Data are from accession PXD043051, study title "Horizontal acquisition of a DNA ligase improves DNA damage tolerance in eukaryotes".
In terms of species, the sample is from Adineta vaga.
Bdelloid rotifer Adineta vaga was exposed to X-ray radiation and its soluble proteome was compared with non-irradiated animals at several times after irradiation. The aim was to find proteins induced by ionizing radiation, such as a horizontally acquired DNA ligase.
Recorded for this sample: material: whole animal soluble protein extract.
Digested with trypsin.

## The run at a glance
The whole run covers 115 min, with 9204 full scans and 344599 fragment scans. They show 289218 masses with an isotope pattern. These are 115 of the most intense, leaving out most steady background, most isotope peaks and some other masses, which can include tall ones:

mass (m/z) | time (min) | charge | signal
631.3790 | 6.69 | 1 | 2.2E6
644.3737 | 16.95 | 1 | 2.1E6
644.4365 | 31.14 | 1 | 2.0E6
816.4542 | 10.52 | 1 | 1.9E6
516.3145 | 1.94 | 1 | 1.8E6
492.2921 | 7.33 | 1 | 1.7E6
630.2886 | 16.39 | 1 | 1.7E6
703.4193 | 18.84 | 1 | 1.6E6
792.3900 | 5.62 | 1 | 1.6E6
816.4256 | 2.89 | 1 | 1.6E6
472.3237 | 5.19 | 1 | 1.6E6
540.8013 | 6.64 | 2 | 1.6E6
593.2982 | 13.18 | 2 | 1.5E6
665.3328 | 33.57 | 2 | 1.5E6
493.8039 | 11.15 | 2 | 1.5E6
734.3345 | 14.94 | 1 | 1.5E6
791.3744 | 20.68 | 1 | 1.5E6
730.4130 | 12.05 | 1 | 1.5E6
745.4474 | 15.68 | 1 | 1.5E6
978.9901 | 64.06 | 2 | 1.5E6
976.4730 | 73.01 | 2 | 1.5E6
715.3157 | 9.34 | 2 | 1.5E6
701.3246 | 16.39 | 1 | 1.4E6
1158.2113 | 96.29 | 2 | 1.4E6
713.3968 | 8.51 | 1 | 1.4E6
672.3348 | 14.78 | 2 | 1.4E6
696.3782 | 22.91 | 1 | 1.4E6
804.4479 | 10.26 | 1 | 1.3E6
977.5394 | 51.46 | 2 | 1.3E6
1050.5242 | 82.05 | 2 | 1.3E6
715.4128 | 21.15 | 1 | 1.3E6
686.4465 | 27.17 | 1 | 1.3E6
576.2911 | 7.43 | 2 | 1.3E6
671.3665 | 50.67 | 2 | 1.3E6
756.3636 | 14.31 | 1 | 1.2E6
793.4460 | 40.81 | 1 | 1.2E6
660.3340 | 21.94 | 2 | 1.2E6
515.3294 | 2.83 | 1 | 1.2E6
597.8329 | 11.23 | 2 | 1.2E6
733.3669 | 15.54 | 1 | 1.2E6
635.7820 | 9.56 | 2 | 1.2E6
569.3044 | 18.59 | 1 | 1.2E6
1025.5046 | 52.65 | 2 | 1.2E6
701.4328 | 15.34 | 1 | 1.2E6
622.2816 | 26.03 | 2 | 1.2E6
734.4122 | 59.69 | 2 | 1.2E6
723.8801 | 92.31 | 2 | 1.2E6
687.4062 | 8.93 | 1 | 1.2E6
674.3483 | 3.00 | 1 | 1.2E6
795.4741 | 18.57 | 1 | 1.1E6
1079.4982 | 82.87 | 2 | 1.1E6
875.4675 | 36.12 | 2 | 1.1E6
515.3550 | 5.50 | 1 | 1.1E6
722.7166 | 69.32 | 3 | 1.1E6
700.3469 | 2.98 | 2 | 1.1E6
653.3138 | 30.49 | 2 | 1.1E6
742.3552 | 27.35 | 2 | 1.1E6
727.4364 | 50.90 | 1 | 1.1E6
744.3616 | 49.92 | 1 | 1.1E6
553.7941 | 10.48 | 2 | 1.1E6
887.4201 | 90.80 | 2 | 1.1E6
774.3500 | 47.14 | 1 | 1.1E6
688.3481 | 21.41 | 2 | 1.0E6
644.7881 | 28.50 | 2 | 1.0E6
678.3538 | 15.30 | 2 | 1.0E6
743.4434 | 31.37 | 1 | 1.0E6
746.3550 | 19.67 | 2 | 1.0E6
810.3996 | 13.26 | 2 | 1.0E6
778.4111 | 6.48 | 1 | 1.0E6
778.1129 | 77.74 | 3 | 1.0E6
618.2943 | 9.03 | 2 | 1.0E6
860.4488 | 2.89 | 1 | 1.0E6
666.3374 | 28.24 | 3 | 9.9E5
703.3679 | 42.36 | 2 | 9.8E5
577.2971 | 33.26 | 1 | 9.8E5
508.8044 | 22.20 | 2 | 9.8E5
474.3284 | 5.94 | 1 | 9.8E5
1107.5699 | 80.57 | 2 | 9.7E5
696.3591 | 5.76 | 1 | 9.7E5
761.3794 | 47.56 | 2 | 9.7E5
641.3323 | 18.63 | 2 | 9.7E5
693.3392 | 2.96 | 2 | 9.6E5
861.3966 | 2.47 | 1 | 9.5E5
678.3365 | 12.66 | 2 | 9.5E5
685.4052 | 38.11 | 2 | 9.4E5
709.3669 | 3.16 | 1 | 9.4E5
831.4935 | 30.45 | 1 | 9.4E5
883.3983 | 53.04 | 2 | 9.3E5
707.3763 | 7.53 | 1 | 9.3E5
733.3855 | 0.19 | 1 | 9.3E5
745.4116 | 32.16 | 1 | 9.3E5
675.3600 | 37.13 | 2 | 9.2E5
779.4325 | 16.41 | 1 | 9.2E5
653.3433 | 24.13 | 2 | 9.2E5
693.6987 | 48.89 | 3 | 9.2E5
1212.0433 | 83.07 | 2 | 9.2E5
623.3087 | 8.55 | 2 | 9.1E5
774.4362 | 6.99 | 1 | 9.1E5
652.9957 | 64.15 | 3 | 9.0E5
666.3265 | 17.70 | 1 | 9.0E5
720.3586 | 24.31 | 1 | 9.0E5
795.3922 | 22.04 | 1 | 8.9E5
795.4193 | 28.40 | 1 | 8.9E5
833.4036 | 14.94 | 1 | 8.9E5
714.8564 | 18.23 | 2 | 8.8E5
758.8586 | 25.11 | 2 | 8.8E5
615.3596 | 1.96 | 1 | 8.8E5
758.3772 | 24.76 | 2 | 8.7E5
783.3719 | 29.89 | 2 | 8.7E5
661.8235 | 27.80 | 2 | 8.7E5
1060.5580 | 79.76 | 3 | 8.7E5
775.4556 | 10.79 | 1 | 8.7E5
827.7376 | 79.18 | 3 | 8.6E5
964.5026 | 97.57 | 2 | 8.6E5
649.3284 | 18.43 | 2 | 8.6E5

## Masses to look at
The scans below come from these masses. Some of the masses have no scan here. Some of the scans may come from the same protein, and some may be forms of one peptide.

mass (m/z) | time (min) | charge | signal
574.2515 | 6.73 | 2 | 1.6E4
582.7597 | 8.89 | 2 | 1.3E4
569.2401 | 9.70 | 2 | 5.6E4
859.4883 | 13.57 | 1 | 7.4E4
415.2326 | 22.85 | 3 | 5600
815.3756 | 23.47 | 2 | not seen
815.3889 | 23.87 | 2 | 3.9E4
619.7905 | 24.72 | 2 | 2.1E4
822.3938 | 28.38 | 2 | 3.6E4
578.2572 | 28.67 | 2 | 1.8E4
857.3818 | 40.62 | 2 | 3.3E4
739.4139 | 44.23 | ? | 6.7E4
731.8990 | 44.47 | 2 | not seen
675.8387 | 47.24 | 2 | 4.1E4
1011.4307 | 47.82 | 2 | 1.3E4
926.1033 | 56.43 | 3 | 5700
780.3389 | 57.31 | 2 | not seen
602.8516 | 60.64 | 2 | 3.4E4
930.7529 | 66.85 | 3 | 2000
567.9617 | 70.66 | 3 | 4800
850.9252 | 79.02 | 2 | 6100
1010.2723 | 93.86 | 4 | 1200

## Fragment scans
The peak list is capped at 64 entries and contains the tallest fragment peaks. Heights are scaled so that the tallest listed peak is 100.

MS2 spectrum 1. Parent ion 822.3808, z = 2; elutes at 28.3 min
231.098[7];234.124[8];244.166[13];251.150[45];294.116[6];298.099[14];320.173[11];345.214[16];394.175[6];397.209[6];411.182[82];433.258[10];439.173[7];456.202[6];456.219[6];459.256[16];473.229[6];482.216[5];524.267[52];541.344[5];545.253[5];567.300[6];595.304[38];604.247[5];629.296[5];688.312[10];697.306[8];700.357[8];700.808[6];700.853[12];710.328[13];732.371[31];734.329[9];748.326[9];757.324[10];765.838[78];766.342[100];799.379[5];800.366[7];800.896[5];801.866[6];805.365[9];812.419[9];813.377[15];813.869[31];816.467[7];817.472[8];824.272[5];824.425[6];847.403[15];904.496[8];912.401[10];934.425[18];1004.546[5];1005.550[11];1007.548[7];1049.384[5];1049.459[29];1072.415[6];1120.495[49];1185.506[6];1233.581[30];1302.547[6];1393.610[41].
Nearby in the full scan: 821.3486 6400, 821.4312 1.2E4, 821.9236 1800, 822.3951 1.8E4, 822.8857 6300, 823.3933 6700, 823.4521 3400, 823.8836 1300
Peptide matches:
- IHC(pam)VADSDC(cam)LNTPK (prob. 75%)
Source protein: DUF2252 domain-containing protein (JYZ213_LOCUS28791, A0A814YWF8, Adineta steineri), if the peptide is right
Labelled peaks: 244.166 is y2 | 251.150 is b2 | 345.214 is y3 | 411.182 is int(HC(pam)V) | 459.256 is y4 | 482.216 is int(HC(pam)VA) | 524.267 is b4 | 595.304 is b5 | 688.312 is y12-18^2+ | 697.306 is y12^2+ | 700.808 is b12^2+ | 710.328 is b6 | 732.371 is y6 | 757.324 is y13-17^2+ | 765.838 is y13^2+ | 766.342 is y13^2+ iso1 | 813.377 is parent-18^2+ | 813.869 is parent-17^2+ | 847.403 is y7 | 912.401 is b8 | 934.425 is y8 | 1049.459 is y9 | 1072.415 is b9 | 1120.495 is y10 | 1185.506 is b10 | 1393.610 is y12

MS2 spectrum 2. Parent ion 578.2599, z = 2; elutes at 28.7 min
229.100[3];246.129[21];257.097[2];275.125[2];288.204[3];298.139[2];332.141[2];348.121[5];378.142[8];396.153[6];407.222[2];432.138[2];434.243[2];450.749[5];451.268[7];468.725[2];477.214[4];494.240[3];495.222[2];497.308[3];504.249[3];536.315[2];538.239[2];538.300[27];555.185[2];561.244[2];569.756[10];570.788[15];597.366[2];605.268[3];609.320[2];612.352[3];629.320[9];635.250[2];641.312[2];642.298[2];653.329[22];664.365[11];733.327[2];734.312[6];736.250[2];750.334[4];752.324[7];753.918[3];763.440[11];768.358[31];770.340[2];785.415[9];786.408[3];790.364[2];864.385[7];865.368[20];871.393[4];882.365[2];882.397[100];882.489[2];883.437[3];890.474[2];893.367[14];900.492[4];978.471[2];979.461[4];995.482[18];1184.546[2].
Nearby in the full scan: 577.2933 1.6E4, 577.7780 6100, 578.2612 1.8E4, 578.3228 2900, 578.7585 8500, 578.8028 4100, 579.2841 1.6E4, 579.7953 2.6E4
Peptide matches:
- C(cam)LNDDSYIR (prob. 99%)
Source protein: Groucho/TLE N-terminal Q-rich domain-containing protein (OKA104_LOCUS1156, A0A818GNP7, Adineta steineri)
Labelled peaks: 246.129 is a2 | 288.204 is y2 | 432.138 is int(NDDS) | 434.243 is y3-17 | 451.268 is y3 | 538.300 is y4 | 653.329 is y5 | 768.358 is y6 | 864.385 is y7-18 | 865.368 is y7-17 | 882.397 is y7 | 995.482 is y8

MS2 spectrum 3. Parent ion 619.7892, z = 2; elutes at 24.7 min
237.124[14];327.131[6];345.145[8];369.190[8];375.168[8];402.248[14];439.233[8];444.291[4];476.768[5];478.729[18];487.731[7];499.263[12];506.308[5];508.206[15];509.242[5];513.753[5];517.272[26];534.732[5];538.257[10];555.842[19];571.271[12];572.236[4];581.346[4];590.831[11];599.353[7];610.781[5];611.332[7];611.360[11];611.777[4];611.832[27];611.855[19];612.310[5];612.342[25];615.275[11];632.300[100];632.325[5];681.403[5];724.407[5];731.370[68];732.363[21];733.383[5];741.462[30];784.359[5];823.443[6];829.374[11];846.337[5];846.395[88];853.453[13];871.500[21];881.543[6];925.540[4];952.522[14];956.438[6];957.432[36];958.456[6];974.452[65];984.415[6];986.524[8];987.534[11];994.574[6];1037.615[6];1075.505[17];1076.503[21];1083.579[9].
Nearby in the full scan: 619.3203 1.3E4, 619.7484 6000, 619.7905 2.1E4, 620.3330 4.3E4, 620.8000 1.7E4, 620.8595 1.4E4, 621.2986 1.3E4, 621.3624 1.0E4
Peptide matches:
- YTQDVDDNLR (prob. 99%)
Source protein: DUF2252 domain-containing protein (JYZ213_LOCUS28791, A0A814YWF8, Adineta steineri)
Labelled peaks: 237.124 is a2 | 375.168 is b3-18 | 402.248 is y3 | 478.729 is y8-18^2+ | 487.731 is y8^2+ | 499.263 is y4-18 | 508.206 is b4 | 517.272 is y4 | 538.257 is y9^2+ | 610.781 is parent-18^2+ | 615.275 is y5-17 | 632.300 is y5 | 731.370 is y6 | 829.374 is y7-17 | 846.395 is y7 | 956.438 is y8-18 | 957.432 is y8-17 | 974.452 is y8 | 1075.505 is y9 | 1076.503 is y9 iso1

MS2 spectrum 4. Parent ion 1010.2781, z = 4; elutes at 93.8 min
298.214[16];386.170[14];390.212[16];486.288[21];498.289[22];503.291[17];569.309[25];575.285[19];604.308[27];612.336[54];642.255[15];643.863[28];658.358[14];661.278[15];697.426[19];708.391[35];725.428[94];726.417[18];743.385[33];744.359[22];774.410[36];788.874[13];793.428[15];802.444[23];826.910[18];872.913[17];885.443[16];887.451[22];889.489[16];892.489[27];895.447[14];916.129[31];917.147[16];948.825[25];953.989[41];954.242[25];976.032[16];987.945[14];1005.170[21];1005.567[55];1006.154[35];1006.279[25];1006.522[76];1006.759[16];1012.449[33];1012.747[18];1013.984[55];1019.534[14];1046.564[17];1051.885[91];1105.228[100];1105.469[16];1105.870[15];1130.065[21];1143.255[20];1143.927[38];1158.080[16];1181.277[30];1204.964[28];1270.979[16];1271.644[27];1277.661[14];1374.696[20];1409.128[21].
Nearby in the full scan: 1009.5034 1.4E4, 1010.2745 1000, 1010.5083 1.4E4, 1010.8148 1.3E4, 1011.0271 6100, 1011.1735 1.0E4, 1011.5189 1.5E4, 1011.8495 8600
Peptide matches:
- LIAEANIC(cam)PLVVPFYHLGMDSVLPNVEPYKPQTGQK (prob. 90%)
Source protein: Tafazzin family protein (EDS130_LOCUS14758, A0A814GMJ9, Adineta ricciae)
Labelled peaks: 298.214 is b3 | 386.170 is int(AEAN) | 498.289 is b5 | 612.336 is b6 | 658.358 is y6 | 697.426 is a7 | 708.391 is b7-17 | 725.428 is b7 | 743.385 is y13^2+ | 885.443 is b8 | 948.825 is y25^3+ | 976.032 is b17^2+ | 1019.534 is y27^3+ | 1046.564 is y9 | 1051.885 is y28^3+ | 1105.228 is y29^3+

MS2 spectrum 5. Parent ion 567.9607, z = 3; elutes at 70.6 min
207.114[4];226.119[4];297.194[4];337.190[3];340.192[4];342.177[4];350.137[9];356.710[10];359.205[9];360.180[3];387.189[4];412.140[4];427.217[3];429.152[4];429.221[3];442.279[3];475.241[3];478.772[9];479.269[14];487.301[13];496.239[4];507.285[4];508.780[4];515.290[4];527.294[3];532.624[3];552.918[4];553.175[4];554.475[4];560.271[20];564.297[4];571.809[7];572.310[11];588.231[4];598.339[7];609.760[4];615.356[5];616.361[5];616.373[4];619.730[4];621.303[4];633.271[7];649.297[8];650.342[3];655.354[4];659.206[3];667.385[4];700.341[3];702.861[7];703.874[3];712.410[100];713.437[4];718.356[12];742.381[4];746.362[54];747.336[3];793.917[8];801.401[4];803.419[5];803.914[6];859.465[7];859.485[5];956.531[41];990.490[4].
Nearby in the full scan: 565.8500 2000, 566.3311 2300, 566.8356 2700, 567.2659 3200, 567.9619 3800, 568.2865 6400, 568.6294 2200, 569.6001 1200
Peptide matches:
- PLSFDWPFPQKPSR (prob. 99%)
Source protein: Tafazzin family protein (EDS130_LOCUS14758, A0A814GMJ9, Adineta ricciae)
Labelled peaks: 226.119 is int(PQ) | 342.177 is y3-17 | 350.137 is int(SFD) | 356.710 is y6^2+ | 359.205 is y3 | 478.772 is y8^2+ | 487.301 is y4 | 560.271 is b5 | 571.809 is y9^2+ | 598.339 is y5-17 | 615.356 is y5 | 702.861 is y11^2+ | 712.410 is y6 | 718.356 is a6 | 746.362 is b6 | 793.917 is y13-18^2+ | 859.485 is y7 | 956.531 is y8 | 990.490 is b8

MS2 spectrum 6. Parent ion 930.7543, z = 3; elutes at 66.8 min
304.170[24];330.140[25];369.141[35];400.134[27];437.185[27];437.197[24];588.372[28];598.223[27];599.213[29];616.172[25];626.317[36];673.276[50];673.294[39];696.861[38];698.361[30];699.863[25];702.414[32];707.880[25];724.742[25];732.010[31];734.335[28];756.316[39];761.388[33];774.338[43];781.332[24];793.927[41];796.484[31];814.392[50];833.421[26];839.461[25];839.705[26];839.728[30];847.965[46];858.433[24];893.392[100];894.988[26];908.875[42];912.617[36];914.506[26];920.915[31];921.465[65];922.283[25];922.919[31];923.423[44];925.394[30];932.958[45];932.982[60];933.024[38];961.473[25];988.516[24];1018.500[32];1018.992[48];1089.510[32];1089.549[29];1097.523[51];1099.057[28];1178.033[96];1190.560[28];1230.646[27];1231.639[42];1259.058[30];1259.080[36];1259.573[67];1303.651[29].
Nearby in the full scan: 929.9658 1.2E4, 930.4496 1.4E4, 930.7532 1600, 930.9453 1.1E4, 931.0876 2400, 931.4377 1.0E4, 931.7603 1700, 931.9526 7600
Peptide matches:
- LC(cam)YC(cam)C(cam)C(cam)SDGSIAIYDIHNQSLIK (prob. 90%)
Source protein: Groucho/TLE N-terminal Q-rich domain-containing protein (OKA104_LOCUS1156, A0A818GNP7, Adineta steineri)
Labelled peaks: 437.185 is b3 | 588.372 is y5 | 702.414 is y6 | 707.880 is y12^2+ | 839.461 is y7 | 839.705 is y21^3+ | 1097.523 is y19^2+ | 1230.646 is y10 | 1259.058 is y21^2+

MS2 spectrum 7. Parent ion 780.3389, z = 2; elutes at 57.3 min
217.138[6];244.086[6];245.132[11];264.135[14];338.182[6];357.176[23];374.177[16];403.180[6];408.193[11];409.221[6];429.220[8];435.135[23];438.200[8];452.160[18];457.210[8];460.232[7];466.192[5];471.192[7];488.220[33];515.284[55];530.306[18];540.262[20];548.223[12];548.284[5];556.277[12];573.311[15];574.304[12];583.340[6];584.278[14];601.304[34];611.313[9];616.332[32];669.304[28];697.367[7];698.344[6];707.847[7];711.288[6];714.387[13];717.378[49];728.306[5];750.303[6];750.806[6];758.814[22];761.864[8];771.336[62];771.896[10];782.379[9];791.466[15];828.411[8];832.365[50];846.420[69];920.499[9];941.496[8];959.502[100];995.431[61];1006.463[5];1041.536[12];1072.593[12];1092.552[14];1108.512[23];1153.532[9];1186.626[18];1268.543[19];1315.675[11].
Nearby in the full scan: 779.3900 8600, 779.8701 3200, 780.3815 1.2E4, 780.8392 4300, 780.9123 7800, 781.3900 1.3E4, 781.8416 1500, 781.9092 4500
Peptide matches:
- QYC(cam)LYYEMAYR (prob. 99%)
Source protein: Groucho/TLE N-terminal Q-rich domain-containing protein (OKA104_LOCUS1156, A0A818GNP7, Adineta steineri)
Labelled peaks: 264.135 is a2 | 338.182 is y2 | 409.221 is y3 | 435.135 is b3-17 | 452.160 is b3 | 540.262 is y4 | 548.223 is b4-17 | 669.304 is y5 | 711.288 is b5-17 | 728.306 is b5 | 771.336 is parent-18^2+ | 832.365 is y6 | 995.431 is y7 | 1108.512 is y8 | 1268.543 is y9
Looks chimeric with: M(ox)FLFSDGQANVGMK (2+), giving 408.193 is b3 | 548.284 is y5 | 1006.463 is y10 | 1153.532 is y11

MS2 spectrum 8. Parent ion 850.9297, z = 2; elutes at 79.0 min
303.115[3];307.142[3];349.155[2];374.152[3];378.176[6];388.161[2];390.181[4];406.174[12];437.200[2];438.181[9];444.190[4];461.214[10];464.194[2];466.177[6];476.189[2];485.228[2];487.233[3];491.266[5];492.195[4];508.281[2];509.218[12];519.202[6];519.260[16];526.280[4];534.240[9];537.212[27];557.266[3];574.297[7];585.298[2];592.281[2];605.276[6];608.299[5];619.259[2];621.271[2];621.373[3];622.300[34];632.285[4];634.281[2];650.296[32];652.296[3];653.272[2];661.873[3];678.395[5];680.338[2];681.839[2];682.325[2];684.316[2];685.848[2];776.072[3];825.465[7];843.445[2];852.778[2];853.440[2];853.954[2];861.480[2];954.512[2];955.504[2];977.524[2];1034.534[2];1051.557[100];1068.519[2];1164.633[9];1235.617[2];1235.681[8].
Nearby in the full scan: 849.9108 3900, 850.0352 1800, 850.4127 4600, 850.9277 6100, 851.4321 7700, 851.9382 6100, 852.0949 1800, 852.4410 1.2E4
Peptide matches:
- MGGGYAIPEFGLAYVR (prob. 99%)
Source protein: U5 small nuclear ribonucleoprotein 200 kDa helicase (IZO911_LOCUS15203, A0A814DLV3, Adineta steineri)
Labelled peaks: 303.115 is b4 | 438.181 is a5 | 466.177 is b5 | 491.266 is y4-17 | 508.281 is y4 | 509.218 is a6 | 519.202 is b6-18 | 526.280 is y9^2+ | 537.212 is b6 | 621.373 is y5 | 622.300 is a7 | 632.285 is b7-18 | 650.296 is b7 | 678.395 is y6 | 825.465 is y7 | 954.512 is y8 | 1034.534 is y9-17 | 1051.557 is y9 | 1164.633 is y10 | 1235.681 is y11

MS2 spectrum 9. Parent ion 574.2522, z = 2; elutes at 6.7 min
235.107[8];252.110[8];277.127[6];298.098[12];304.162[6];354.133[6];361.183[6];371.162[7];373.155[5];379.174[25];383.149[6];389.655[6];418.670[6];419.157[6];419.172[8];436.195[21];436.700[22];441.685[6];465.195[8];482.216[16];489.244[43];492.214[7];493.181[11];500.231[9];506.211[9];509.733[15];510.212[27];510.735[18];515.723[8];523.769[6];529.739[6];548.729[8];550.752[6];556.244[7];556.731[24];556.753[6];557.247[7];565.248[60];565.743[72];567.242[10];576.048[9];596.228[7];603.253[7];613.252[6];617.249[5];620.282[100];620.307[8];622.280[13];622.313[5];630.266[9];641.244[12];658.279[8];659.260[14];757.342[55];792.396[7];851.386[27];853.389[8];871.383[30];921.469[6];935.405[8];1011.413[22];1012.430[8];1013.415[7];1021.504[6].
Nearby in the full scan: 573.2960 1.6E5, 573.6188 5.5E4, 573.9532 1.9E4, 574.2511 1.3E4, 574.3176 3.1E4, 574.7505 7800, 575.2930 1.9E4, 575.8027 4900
Peptide matches:
- EFNHMQGER (prob. 99%)
Source protein: Groucho/TLE N-terminal Q-rich domain-containing protein (OKA104_LOCUS1156, A0A818GNP7, Adineta steineri)
Labelled peaks: 252.110 is int(NH) | 304.162 is y2 | 361.183 is y3 | 373.155 is b3-18 | 379.174 is y6^2+ | 383.149 is int(NHM) | 436.195 is y7^2+ | 436.700 is y7^2+ iso1 | 489.244 is y4 | 509.733 is y8^2+ | 510.212 is b4-18 | 565.248 is parent-18^2+ | 565.743 is parent-17^2+ | 603.253 is y5-17 | 620.282 is y5 | 641.244 is b5-18 | 659.260 is b5 | 757.342 is y6 | 871.383 is y7

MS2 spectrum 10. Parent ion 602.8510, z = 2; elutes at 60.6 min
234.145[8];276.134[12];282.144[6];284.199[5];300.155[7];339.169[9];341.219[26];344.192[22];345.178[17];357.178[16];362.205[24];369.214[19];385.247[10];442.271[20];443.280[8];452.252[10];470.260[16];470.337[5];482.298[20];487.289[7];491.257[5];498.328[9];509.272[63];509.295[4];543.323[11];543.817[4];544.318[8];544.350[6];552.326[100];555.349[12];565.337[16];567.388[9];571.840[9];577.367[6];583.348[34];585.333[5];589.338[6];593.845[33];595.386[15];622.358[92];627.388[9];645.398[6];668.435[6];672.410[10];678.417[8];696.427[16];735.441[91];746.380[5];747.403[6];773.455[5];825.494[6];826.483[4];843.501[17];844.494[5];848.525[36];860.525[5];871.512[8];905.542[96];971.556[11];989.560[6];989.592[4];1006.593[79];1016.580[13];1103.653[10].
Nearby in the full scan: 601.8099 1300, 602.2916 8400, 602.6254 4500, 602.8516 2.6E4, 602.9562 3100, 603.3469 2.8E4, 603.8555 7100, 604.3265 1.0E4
Peptide matches:
- TPTGLLLFQSK (prob. 99%)
Source protein: Groucho/TLE N-terminal Q-rich domain-containing protein (OKA104_LOCUS1156, A0A818GNP7, Adineta steineri)
Labelled peaks: 234.145 is y2 | 276.134 is int(FQ) | 282.144 is b3-18 | 284.199 is int(GLL) | 300.155 is b3 | 339.169 is b4-18 | 344.192 is y3-18 | 345.178 is y3-17 | 357.178 is b4 | 362.205 is y3 | 369.214 is int(PTGL) | 385.247 is int(TGLL) | 452.252 is b5-18 | 470.260 is b5 | 482.298 is int(PTGLL) | 491.257 is y4-18 | 509.272 is y4 | 543.323 is y10-18^2+ | 543.817 is y10-17^2+ | 552.326 is y10^2+ | 555.349 is a6 | 565.337 is b6-18 | 583.348 is b6 | 593.845 is parent-18^2+ | 595.386 is int(PTGLLL) | 622.358 is y5 | 668.435 is a7 | 678.417 is b7-18 | 696.427 is b7 | 735.441 is y6 | 825.494 is b8-18 | 843.501 is b8 | 848.525 is y7 | 905.542 is y8 | 971.556 is b9 | 989.560 is y9-17 | 1006.593 is y9 | 1103.653 is y10

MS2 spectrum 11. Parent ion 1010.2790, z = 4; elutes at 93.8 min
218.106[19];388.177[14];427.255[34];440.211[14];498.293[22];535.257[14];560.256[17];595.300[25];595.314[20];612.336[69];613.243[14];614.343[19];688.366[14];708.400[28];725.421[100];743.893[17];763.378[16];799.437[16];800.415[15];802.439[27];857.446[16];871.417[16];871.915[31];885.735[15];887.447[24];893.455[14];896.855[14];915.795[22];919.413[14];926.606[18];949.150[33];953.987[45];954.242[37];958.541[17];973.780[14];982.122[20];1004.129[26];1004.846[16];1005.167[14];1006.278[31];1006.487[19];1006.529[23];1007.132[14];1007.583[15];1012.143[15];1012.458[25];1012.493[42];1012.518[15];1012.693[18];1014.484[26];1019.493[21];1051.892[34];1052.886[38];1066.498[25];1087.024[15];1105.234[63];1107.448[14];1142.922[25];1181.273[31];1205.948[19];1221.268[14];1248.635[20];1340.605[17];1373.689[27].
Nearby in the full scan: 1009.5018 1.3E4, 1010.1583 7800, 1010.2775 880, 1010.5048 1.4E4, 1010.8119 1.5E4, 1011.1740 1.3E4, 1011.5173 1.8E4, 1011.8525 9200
Same precursor as scan 4 and at about the same time. The peaks in common include scan 4's b5, b6, b7, y28^3+ and y29^3+.
Peptide matches:
- LIAEANIC(cam)PLVVPFYHLGMDSVLPNVEPYKPQTGQK (prob. 60%)
Source protein: Tafazzin family protein (EDS130_LOCUS14758, A0A814GMJ9, Adineta ricciae), if the peptide is right
Labelled peaks: 427.255 is b4 | 498.293 is b5 | 595.314 is b6-17 | 612.336 is b6 | 708.400 is b7-17 | 725.421 is b7 | 915.795 is y24^3+ | 1051.892 is y28^3+ | 1105.234 is y29^3+ | 1142.922 is y30^3+

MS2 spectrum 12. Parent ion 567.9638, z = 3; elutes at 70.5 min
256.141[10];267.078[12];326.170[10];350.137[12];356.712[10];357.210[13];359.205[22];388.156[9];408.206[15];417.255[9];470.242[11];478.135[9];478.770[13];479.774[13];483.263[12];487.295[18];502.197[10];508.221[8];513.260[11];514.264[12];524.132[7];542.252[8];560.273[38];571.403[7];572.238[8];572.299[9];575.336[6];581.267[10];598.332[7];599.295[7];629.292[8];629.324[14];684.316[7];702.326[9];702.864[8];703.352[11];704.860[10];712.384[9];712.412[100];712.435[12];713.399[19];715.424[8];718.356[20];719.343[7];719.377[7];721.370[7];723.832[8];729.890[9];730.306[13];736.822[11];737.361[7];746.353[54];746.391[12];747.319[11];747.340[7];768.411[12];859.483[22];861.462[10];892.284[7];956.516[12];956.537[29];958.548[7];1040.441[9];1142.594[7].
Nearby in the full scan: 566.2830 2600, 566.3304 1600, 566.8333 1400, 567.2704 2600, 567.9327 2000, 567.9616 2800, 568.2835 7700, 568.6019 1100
The same precursor as scan 5 and at about the same time. Shared peaks include that scan's y3, y4, y6, y6^2+, y7, y8, y8^2+ and y11^2+.
Peptide matches:
- PLSFDWPFPQKPSR (prob. 99%)
Source protein: Tafazzin family protein (EDS130_LOCUS14758, A0A814GMJ9, Adineta ricciae)
Labelled peaks: 350.137 is int(SFD) | 356.712 is y6^2+ | 359.205 is y3 | 470.242 is int(PFPQ) | 478.770 is y8^2+ | 487.295 is y4 | 560.273 is b5 | 598.332 is y5-17 | 629.324 is y10^2+ | 702.864 is y11^2+ | 712.412 is y6 | 718.356 is a6 | 737.361 is y12-18^2+ | 746.353 is b6 | 859.483 is y7 | 956.537 is y8

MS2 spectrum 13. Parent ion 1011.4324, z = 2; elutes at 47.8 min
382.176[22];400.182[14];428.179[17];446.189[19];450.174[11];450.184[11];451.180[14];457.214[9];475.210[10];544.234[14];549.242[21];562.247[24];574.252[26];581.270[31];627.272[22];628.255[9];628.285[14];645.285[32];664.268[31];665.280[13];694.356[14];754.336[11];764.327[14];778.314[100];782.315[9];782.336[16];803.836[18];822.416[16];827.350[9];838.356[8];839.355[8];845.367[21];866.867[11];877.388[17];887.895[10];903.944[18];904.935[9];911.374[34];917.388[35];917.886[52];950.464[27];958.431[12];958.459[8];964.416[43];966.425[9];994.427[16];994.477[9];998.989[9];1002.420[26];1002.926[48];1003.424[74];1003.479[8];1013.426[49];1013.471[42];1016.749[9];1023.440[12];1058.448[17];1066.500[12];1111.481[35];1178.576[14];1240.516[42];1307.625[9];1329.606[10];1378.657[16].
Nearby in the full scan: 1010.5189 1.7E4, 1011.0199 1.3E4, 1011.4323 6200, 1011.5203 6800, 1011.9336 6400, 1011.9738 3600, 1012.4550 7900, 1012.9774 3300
Peptide matches:
- STTGAGSGYEFSVNDVC(cam)DR (prob. 99%)
Source protein: Groucho/TLE N-terminal Q-rich domain-containing protein (OKA104_LOCUS1156, A0A818GNP7, Adineta steineri)
Labelled peaks: 400.182 is b5-18 | 450.174 is y3 | 475.210 is b6 | 544.234 is b7-18 | 549.242 is y4 | 562.247 is b7 | 664.268 is y5 | 754.336 is a9 | 764.327 is b9-18 | 778.314 is y6 | 782.336 is b9 | 838.356 is y15^2+ | 866.867 is y16^2+ | 877.388 is y7 | 911.374 is b10 | 917.388 is y17^2+ | 917.886 is y17^2+ iso1 | 964.416 is y8 | 1002.420 is parent-18^2+ | 1002.926 is parent-17^2+ | 1003.424 is parent-17^2+ iso1 | 1058.448 is b11 | 1111.481 is y9 | 1240.516 is y10

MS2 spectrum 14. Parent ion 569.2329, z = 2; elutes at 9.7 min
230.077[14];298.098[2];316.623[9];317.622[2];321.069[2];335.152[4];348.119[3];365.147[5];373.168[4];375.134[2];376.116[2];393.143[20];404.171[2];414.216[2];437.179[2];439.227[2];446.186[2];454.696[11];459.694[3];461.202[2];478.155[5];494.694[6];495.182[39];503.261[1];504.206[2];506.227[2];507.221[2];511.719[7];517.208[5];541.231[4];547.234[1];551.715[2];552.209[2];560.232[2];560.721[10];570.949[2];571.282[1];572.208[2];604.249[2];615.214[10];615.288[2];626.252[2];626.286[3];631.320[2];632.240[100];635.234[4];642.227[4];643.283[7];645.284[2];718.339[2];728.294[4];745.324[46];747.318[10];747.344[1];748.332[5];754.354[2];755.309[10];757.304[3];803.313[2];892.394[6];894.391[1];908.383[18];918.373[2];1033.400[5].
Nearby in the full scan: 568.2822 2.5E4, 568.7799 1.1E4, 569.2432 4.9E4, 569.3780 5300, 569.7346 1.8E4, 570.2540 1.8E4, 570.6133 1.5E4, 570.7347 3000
Peptide matches:
- DNYIHC(cam)C(cam)R (prob. 99%)
Source protein: Groucho/TLE N-terminal Q-rich domain-containing protein (OKA104_LOCUS1156, A0A818GNP7, Adineta steineri)
Labelled peaks: 230.077 is b2 | 298.098 is int(HC(cam)) | 316.623 is y4^2+ | 321.069 is int(C(cam)C(cam)) | 335.152 is y2 | 365.147 is a3 | 373.168 is y5^2+ | 375.134 is b3-18 | 376.116 is b3-17 | 393.143 is b3 | 414.216 is int(YIH) | 446.186 is y6-17^2+ | 454.696 is y6^2+ | 478.155 is y3-17 | 495.182 is y3 | 506.227 is b4 | 511.719 is y7^2+ | 560.232 is parent-18^2+ | 560.721 is parent-17^2+ | 615.214 is y4-17 | 615.288 is a5 | 626.252 is b5-17 | 632.240 is y4 | 643.283 is b5 | 728.294 is y5-17 | 745.324 is y5 | 803.313 is b6 | 908.383 is y6

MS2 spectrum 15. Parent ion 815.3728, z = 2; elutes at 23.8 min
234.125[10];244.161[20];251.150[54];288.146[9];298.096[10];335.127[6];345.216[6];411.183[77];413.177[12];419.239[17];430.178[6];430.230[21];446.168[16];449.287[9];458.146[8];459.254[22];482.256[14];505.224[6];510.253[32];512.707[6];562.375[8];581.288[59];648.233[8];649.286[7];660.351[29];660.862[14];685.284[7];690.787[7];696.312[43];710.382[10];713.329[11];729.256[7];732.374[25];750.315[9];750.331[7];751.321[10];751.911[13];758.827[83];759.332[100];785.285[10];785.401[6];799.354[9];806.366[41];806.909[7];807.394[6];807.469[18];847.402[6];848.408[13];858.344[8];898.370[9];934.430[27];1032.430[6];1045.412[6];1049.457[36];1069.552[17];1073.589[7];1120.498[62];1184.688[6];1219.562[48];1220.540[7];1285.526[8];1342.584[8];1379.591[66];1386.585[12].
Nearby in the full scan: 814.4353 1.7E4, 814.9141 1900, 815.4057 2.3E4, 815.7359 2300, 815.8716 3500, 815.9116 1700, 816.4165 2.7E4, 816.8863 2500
Peptide matches:
- IHC(cam)VADSDC(cam)LNTPK (prob. 99%)
Source protein: DUF2252 domain-containing protein (JYZ213_LOCUS28791, A0A814YWF8, Adineta steineri)
Labelled peaks: 244.161 is y2 | 251.150 is b2 | 298.096 is int(HC(cam)) | 345.216 is y3 | 411.183 is b3 | 446.168 is int(C(cam)VAD) | 459.254 is y4 | 482.256 is a4 | 510.253 is b4 | 581.288 is b5 | 685.284 is b12-17^2+ | 696.312 is b6 | 732.374 is y6 | 750.315 is y13-17^2+ | 758.827 is y13^2+ | 759.332 is y13^2+ iso1 | 806.366 is parent-18^2+ | 847.402 is y7 | 898.370 is b8 | 934.430 is y8 | 1032.430 is y9-17 | 1049.457 is y9 | 1120.498 is y10 | 1219.562 is y11 | 1285.526 is b11 | 1379.591 is y12 | 1386.585 is b12

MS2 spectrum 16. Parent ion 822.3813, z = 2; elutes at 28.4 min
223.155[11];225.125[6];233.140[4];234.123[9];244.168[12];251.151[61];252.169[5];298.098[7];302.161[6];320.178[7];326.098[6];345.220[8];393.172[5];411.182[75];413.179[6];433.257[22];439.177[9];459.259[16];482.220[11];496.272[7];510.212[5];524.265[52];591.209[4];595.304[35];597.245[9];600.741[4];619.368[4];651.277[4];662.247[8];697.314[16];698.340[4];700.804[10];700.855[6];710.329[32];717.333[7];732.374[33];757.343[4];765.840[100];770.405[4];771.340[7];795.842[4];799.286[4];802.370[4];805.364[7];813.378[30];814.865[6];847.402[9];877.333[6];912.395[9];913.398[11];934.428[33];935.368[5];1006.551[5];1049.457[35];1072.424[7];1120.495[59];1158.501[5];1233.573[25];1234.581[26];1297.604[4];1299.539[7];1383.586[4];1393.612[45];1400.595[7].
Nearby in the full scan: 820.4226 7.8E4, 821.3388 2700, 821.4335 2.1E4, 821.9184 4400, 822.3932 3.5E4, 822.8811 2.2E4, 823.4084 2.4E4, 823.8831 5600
Against scan 15, this peptide measures about 14.02 Da heavier. Recurring here: that scan's y2, y3, y4, y6, y7, y8, y9 and y10. Shifted by that mass: scan 15's b4 to 524.265, b5 to 595.304, b6 to 710.329, b8 to 912.395, b11 to 1299.539.
Peptide matches:
- IHC(pam)VADSDC(cam)LNTPK (prob. 75%)
Source protein: DUF2252 domain-containing protein (JYZ213_LOCUS28791, A0A814YWF8, Adineta steineri), if the peptide is right
Labelled peaks: 223.155 is a2 | 233.140 is b2-18 | 244.168 is y2 | 251.151 is b2 | 345.220 is y3 | 411.182 is int(HC(pam)V) | 459.259 is y4 | 482.220 is int(HC(pam)VA) | 496.272 is a4 | 524.265 is b4 | 595.304 is b5 | 697.314 is y12^2+ | 700.804 is b12^2+ | 710.329 is b6 | 732.374 is y6 | 765.840 is y13^2+ | 813.378 is parent-18^2+ | 847.402 is y7 | 912.395 is b8 | 934.428 is y8 | 1049.457 is y9 | 1072.424 is b9 | 1120.495 is y10 | 1299.539 is b11 | 1383.586 is b12-17 | 1393.612 is y12 | 1400.595 is b12

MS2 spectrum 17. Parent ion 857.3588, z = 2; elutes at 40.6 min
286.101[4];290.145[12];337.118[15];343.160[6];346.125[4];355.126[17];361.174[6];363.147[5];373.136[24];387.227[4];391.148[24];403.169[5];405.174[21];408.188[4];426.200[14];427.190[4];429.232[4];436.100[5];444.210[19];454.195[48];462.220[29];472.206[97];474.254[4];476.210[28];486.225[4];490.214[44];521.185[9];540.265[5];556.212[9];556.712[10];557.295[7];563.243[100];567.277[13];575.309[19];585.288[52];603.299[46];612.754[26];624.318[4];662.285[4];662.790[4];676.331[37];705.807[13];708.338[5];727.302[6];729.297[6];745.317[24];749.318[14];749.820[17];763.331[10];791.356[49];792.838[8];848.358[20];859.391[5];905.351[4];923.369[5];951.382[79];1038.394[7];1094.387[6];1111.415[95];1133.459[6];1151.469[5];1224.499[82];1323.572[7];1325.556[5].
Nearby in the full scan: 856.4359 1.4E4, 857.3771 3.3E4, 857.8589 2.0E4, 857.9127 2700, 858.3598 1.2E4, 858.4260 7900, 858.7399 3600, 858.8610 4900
Peptide matches:
- ESSSVLC(cam)C(cam)DISADDR (prob. 99%)
Source protein: Groucho/TLE N-terminal Q-rich domain-containing protein (OKA104_LOCUS1156, A0A818GNP7, Adineta steineri)
Labelled peaks: 286.101 is b3-18 | 290.145 is y2 | 361.174 is int(SSSV) | 373.136 is b4-18 | 387.227 is int(SSVL) | 391.148 is b4 | 405.174 is y3 | 436.100 is int(C(cam)C(cam)D) | 462.220 is a5 | 472.206 is b5-18 | 476.210 is y4 | 490.214 is b5 | 556.212 is y9^2+ | 556.712 is y9^2+ iso1 | 563.243 is y5 | 575.309 is a6 | 585.288 is b6-18 | 603.299 is b6 | 612.754 is y10^2+ | 662.285 is y11^2+ | 662.790 is y11^2+ iso1 | 676.331 is y6 | 705.807 is y12^2+ | 745.317 is b7-18 | 749.318 is y13^2+ | 749.820 is y13^2+ iso1 | 763.331 is b7 | 791.356 is y7 | 792.838 is y14^2+ | 848.358 is parent-18^2+ | 905.351 is b8-18 | 923.369 is b8 | 951.382 is y8 | 1038.394 is b9 | 1094.387 is y9-17 | 1111.415 is y9 | 1133.459 is b10-18 | 1151.469 is b10 | 1224.499 is y10 | 1323.572 is y11

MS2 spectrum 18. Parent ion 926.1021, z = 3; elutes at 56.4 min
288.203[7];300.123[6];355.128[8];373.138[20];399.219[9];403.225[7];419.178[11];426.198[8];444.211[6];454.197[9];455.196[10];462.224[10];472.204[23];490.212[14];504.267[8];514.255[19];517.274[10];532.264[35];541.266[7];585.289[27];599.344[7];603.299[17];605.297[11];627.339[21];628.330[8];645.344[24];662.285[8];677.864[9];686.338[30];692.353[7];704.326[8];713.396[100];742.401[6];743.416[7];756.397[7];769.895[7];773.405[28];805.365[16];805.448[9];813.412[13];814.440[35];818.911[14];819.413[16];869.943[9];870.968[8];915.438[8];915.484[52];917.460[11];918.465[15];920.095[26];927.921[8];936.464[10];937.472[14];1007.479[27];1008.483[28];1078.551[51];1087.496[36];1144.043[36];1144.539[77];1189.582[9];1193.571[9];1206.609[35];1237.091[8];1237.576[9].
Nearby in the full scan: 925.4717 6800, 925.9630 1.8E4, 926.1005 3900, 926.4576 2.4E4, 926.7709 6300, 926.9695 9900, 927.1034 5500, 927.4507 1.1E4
Compared with scan 17, this peptide measures about 1062.58 Da heavier. The peaks in common include scan 17's b5 and b6. Moved by the same mass, divided by the ion's charge: that scan's y9^2+ to 1087.496 (y19^2+ here), y10^2+ to 1144.043 (y20^2+ here), y11^2+ to 1193.571 (y21^2+ here), y12^2+ to 1237.091 (y22^2+ here).
Peptide matches:
- ESSSVLC(cam)C(cam)DISADDRYILTGSGDKK (prob. 90%)
Source protein: Groucho/TLE N-terminal Q-rich domain-containing protein (OKA104_LOCUS1156, A0A818GNP7, Adineta steineri)
Labelled peaks: 373.138 is b4-18 | 403.225 is y8^2+ | 472.204 is b5-18 | 490.212 is b5 | 585.289 is b6-18 | 603.299 is b6 | 692.353 is y7 | 769.895 is y14^2+ | 805.448 is y8 | 813.412 is y15^2+ | 869.943 is y16^2+ | 918.465 is y17-18^2+ | 920.095 is parent-18^3+ | 1007.479 is y18^2+ | 1087.496 is y19^2+ | 1144.043 is y20^2+ | 1144.539 is y20^2+ iso1 | 1193.571 is y21^2+ | 1237.091 is y22^2+

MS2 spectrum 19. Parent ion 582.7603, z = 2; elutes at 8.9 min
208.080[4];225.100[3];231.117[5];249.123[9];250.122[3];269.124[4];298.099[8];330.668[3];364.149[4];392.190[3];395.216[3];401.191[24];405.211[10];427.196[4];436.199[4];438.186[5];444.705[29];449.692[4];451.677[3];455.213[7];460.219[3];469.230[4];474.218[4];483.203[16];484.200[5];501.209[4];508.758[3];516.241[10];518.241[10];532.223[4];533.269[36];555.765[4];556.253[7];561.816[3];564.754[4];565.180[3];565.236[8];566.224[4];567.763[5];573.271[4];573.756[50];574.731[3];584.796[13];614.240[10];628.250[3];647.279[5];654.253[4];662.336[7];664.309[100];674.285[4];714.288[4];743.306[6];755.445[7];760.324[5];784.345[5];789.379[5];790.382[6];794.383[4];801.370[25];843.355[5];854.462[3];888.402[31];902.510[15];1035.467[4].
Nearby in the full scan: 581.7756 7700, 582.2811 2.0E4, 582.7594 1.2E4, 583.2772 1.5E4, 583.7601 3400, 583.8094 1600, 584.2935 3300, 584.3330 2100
Peptide matches:
- EFSHMQTER (prob. 99%)
Source protein: a variant or close relative of Groucho/TLE N-terminal Q-rich domain-containing protein (OKA104_LOCUS1156, A0A818GNP7, Adineta steineri)
Labelled peaks: 225.100 is int(SH) | 249.123 is a2 | 364.149 is b3 | 401.191 is y6^2+ | 405.211 is y3 | 444.705 is y7^2+ | 483.203 is b4-18 | 484.200 is int(SHMQ) | 501.209 is b4 | 516.241 is y4-17 | 518.241 is y8^2+ | 533.269 is y4 | 573.756 is parent-18^2+ | 614.240 is b5-18 | 647.279 is y5-17 | 664.309 is y5 | 784.345 is y6-17 | 801.370 is y6 | 843.355 is b7-18 | 888.402 is y7 | 1035.467 is y8

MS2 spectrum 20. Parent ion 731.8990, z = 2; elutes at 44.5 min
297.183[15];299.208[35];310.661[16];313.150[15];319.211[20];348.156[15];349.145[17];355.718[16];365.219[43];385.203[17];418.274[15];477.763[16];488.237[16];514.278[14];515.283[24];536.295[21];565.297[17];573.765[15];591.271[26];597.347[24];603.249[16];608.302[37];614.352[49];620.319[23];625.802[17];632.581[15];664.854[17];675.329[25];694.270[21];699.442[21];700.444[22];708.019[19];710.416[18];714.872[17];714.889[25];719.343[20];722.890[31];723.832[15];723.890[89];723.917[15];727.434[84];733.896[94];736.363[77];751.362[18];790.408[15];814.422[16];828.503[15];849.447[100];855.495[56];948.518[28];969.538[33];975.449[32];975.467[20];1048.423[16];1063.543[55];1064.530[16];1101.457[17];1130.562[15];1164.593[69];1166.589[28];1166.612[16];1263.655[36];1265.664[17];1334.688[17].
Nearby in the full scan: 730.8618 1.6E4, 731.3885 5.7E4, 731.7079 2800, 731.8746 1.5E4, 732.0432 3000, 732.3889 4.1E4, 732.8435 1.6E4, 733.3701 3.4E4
Peptide matches:
- KAVTDVIQNEFAK (prob. 99%)
Source protein: Tafazzin family protein (EDS130_LOCUS14758, A0A814GMJ9, Adineta ricciae)
Labelled peaks: 299.208 is b3 | 348.156 is int(EFA) | 365.219 is y3 | 515.283 is b5 | 608.302 is y5 | 614.352 is b6 | 699.442 is a7 | 710.416 is b7-17 | 719.343 is y6-17 | 722.890 is parent-18^2+ | 727.434 is b7 | 736.363 is y6 | 849.447 is y7 | 855.495 is b8 | 948.518 is y8 | 969.538 is b9 | 1063.543 is y9 | 1164.593 is y10 | 1263.655 is y11 | 1334.688 is y12

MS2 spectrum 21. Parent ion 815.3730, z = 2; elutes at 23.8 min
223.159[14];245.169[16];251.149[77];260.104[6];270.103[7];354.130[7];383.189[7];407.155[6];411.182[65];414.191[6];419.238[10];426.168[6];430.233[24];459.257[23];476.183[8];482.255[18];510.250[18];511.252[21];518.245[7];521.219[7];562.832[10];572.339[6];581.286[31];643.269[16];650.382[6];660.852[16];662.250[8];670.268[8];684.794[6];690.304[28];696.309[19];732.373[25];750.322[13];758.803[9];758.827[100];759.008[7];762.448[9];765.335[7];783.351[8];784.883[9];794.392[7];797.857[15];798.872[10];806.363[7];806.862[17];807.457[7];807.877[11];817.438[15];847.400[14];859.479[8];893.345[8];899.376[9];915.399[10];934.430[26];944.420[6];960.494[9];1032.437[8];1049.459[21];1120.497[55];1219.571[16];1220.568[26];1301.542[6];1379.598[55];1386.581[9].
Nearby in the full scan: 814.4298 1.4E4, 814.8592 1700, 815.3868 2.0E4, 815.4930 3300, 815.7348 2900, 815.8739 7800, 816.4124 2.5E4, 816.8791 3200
The same precursor as scan 15 and at about the same time. Shared peaks include that scan's y6, y7, y8, y9, y10, y11, y12 and y13^2+.
Peptide matches:
- IHC(cam)VADSDC(cam)LNTPK (prob. 99%)
Source protein: DUF2252 domain-containing protein (JYZ213_LOCUS28791, A0A814YWF8, Adineta steineri)
Labelled peaks: 223.159 is a2 | 251.149 is b2 | 383.189 is a3 | 411.182 is b3 | 459.257 is y4 | 476.183 is int(SDC(cam)L) | 482.255 is a4 | 510.250 is b4 | 572.339 is y5 | 581.286 is b5 | 643.269 is b11^2+ | 684.794 is b12-18^2+ | 690.304 is y12^2+ | 696.309 is b6 | 732.373 is y6 | 750.322 is y13-17^2+ | 758.827 is y13^2+ | 765.335 is b7-18 | 783.351 is b7 | 806.363 is parent-18^2+ | 806.862 is parent-17^2+ | 847.400 is y7 | 934.430 is y8 | 1032.437 is y9-17 | 1049.459 is y9 | 1120.497 is y10 | 1219.571 is y11 | 1379.598 is y12 | 1386.581 is b12

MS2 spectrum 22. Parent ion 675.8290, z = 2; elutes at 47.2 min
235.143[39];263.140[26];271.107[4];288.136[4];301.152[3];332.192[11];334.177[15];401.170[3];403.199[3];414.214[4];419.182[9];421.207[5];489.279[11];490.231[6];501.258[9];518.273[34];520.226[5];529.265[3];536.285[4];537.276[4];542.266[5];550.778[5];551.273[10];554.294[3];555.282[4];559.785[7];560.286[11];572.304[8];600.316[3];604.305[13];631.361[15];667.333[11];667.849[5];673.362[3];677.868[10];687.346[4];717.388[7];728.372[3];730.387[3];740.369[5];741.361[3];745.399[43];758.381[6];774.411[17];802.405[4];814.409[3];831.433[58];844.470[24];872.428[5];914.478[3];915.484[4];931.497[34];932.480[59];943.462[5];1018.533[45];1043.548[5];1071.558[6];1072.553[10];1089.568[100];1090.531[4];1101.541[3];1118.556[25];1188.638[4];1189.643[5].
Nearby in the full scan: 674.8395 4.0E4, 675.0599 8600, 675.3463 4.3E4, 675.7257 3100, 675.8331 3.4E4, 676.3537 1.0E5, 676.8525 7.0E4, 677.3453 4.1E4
Peptide matches:
- TMWTGGLDNTVR (prob. 99%)
Source protein: Groucho/TLE N-terminal Q-rich domain-containing protein (OKA104_LOCUS1156, A0A818GNP7, Adineta steineri)
Labelled peaks: 489.279 is y4 | 520.226 is b4 | 550.778 is y10-18^2+ | 551.273 is y10-17^2+ | 559.785 is y10^2+ | 604.305 is y5 | 717.388 is y6 | 774.411 is y7 | 814.409 is y8-17 | 831.433 is y8 | 914.478 is y9-18 | 932.480 is y9 | 1101.541 is y10-17 | 1118.556 is y10
Looks chimeric with: YVASSVNLWNAK (2+), giving 263.140 is b2 | 332.192 is y3 | 334.177 is b3 | 421.207 is b4 | 518.273 is y4 | 631.361 is y5 | 745.399 is y6 | 844.470 is y7 | 931.497 is y8 | 1018.533 is y9 | 1089.568 is y10 | 1188.638 is y11

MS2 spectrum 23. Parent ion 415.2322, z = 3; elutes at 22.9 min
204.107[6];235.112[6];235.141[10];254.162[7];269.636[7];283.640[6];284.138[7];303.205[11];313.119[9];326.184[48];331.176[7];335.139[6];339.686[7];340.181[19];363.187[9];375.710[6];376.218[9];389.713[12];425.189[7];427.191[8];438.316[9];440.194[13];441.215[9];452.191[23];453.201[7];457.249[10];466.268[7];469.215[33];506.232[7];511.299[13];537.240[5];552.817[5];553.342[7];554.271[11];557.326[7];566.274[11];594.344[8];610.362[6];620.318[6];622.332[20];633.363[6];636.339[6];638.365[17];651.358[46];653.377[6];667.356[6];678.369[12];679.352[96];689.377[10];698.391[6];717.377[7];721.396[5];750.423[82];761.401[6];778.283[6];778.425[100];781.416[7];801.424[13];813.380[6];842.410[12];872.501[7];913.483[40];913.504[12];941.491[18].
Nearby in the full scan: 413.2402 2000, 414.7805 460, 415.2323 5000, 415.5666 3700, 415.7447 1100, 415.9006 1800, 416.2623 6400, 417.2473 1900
Peptide matches: none found

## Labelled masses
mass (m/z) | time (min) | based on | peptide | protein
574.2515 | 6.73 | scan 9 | EFNHMQGER | Groucho/TLE N-terminal Q-rich domain-containing protein (A0A818GNP7)
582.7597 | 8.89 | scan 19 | EFSHMQTER | a variant or close relative of Groucho/TLE N-terminal Q-rich domain-containing protein (A0A818GNP7)
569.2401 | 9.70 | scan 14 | DNYIHC(cam)C(cam)R | Groucho/TLE N-terminal Q-rich domain-containing protein (A0A818GNP7)
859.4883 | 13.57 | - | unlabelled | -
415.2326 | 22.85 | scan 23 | unlabelled | -
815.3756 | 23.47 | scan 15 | IHC(cam)VADSDC(cam)LNTPK | DUF2252 domain-containing protein (A0A814YWF8)
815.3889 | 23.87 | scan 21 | IHC(cam)VADSDC(cam)LNTPK | DUF2252 domain-containing protein (A0A814YWF8)
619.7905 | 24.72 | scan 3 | YTQDVDDNLR | DUF2252 domain-containing protein (A0A814YWF8)
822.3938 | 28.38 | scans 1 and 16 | IHC(pam)VADSDC(cam)LNTPK (uncertain) | DUF2252 domain-containing protein (A0A814YWF8), if the peptide is right
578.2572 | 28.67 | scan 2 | C(cam)LNDDSYIR | Groucho/TLE N-terminal Q-rich domain-containing protein (A0A818GNP7)
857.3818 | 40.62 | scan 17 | ESSSVLC(cam)C(cam)DISADDR | Groucho/TLE N-terminal Q-rich domain-containing protein (A0A818GNP7)
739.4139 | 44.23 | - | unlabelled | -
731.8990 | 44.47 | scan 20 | KAVTDVIQNEFAK | Tafazzin family protein (A0A814GMJ9)
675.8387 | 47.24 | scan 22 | TMWTGGLDNTVR | Groucho/TLE N-terminal Q-rich domain-containing protein (A0A818GNP7)
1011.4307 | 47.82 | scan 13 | STTGAGSGYEFSVNDVC(cam)DR | Groucho/TLE N-terminal Q-rich domain-containing protein (A0A818GNP7)
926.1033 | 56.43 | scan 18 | ESSSVLC(cam)C(cam)DISADDRYILTGSGDKK | Groucho/TLE N-terminal Q-rich domain-containing protein (A0A818GNP7)
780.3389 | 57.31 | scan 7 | QYC(cam)LYYEMAYR | Groucho/TLE N-terminal Q-rich domain-containing protein (A0A818GNP7)
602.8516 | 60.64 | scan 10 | TPTGLLLFQSK | Groucho/TLE N-terminal Q-rich domain-containing protein (A0A818GNP7)
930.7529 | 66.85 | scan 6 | LC(cam)YC(cam)C(cam)C(cam)SDGSIAIYDIHNQSLIK | Groucho/TLE N-terminal Q-rich domain-containing protein (A0A818GNP7)
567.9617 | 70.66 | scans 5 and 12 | PLSFDWPFPQKPSR | Tafazzin family protein (A0A814GMJ9)
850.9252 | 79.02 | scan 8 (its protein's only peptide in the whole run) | MGGGYAIPEFGLAYVR | U5 small nuclear ribonucleoprotein 200 kDa helicase (A0A814DLV3) (rests on one peptide)
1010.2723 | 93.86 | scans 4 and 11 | LIAEANIC(cam)PLVVPFYHLGMDSVLPNVEPYKPQTGQK | Tafazzin family protein (A0A814GMJ9)

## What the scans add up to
- Scans 2, 6, 7, 9, 10, 13, 14, 17, 18, 19 and 22: 11 peptides of Groucho/TLE N-terminal Q-rich domain-containing protein (OKA104_LOCUS1156, A0A818GNP7, Adineta steineri) or of its close relatives.
- Scans 3, 15 and 21: 2 peptides of DUF2252 domain-containing protein (JYZ213_LOCUS28791, A0A814YWF8, Adineta steineri). These scans cover residues 236-245 and 407-420 of its 483 residues. Scans 1 and 16 may belong here too.
- Scans 4, 5, 12 and 20: 3 peptides of Tafazzin family protein (EDS130_LOCUS14758, A0A814GMJ9, Adineta ricciae). These scans cover residues 2-15, 170-205 and 235-247 of its 271 residues. Scan 11 may belong here too.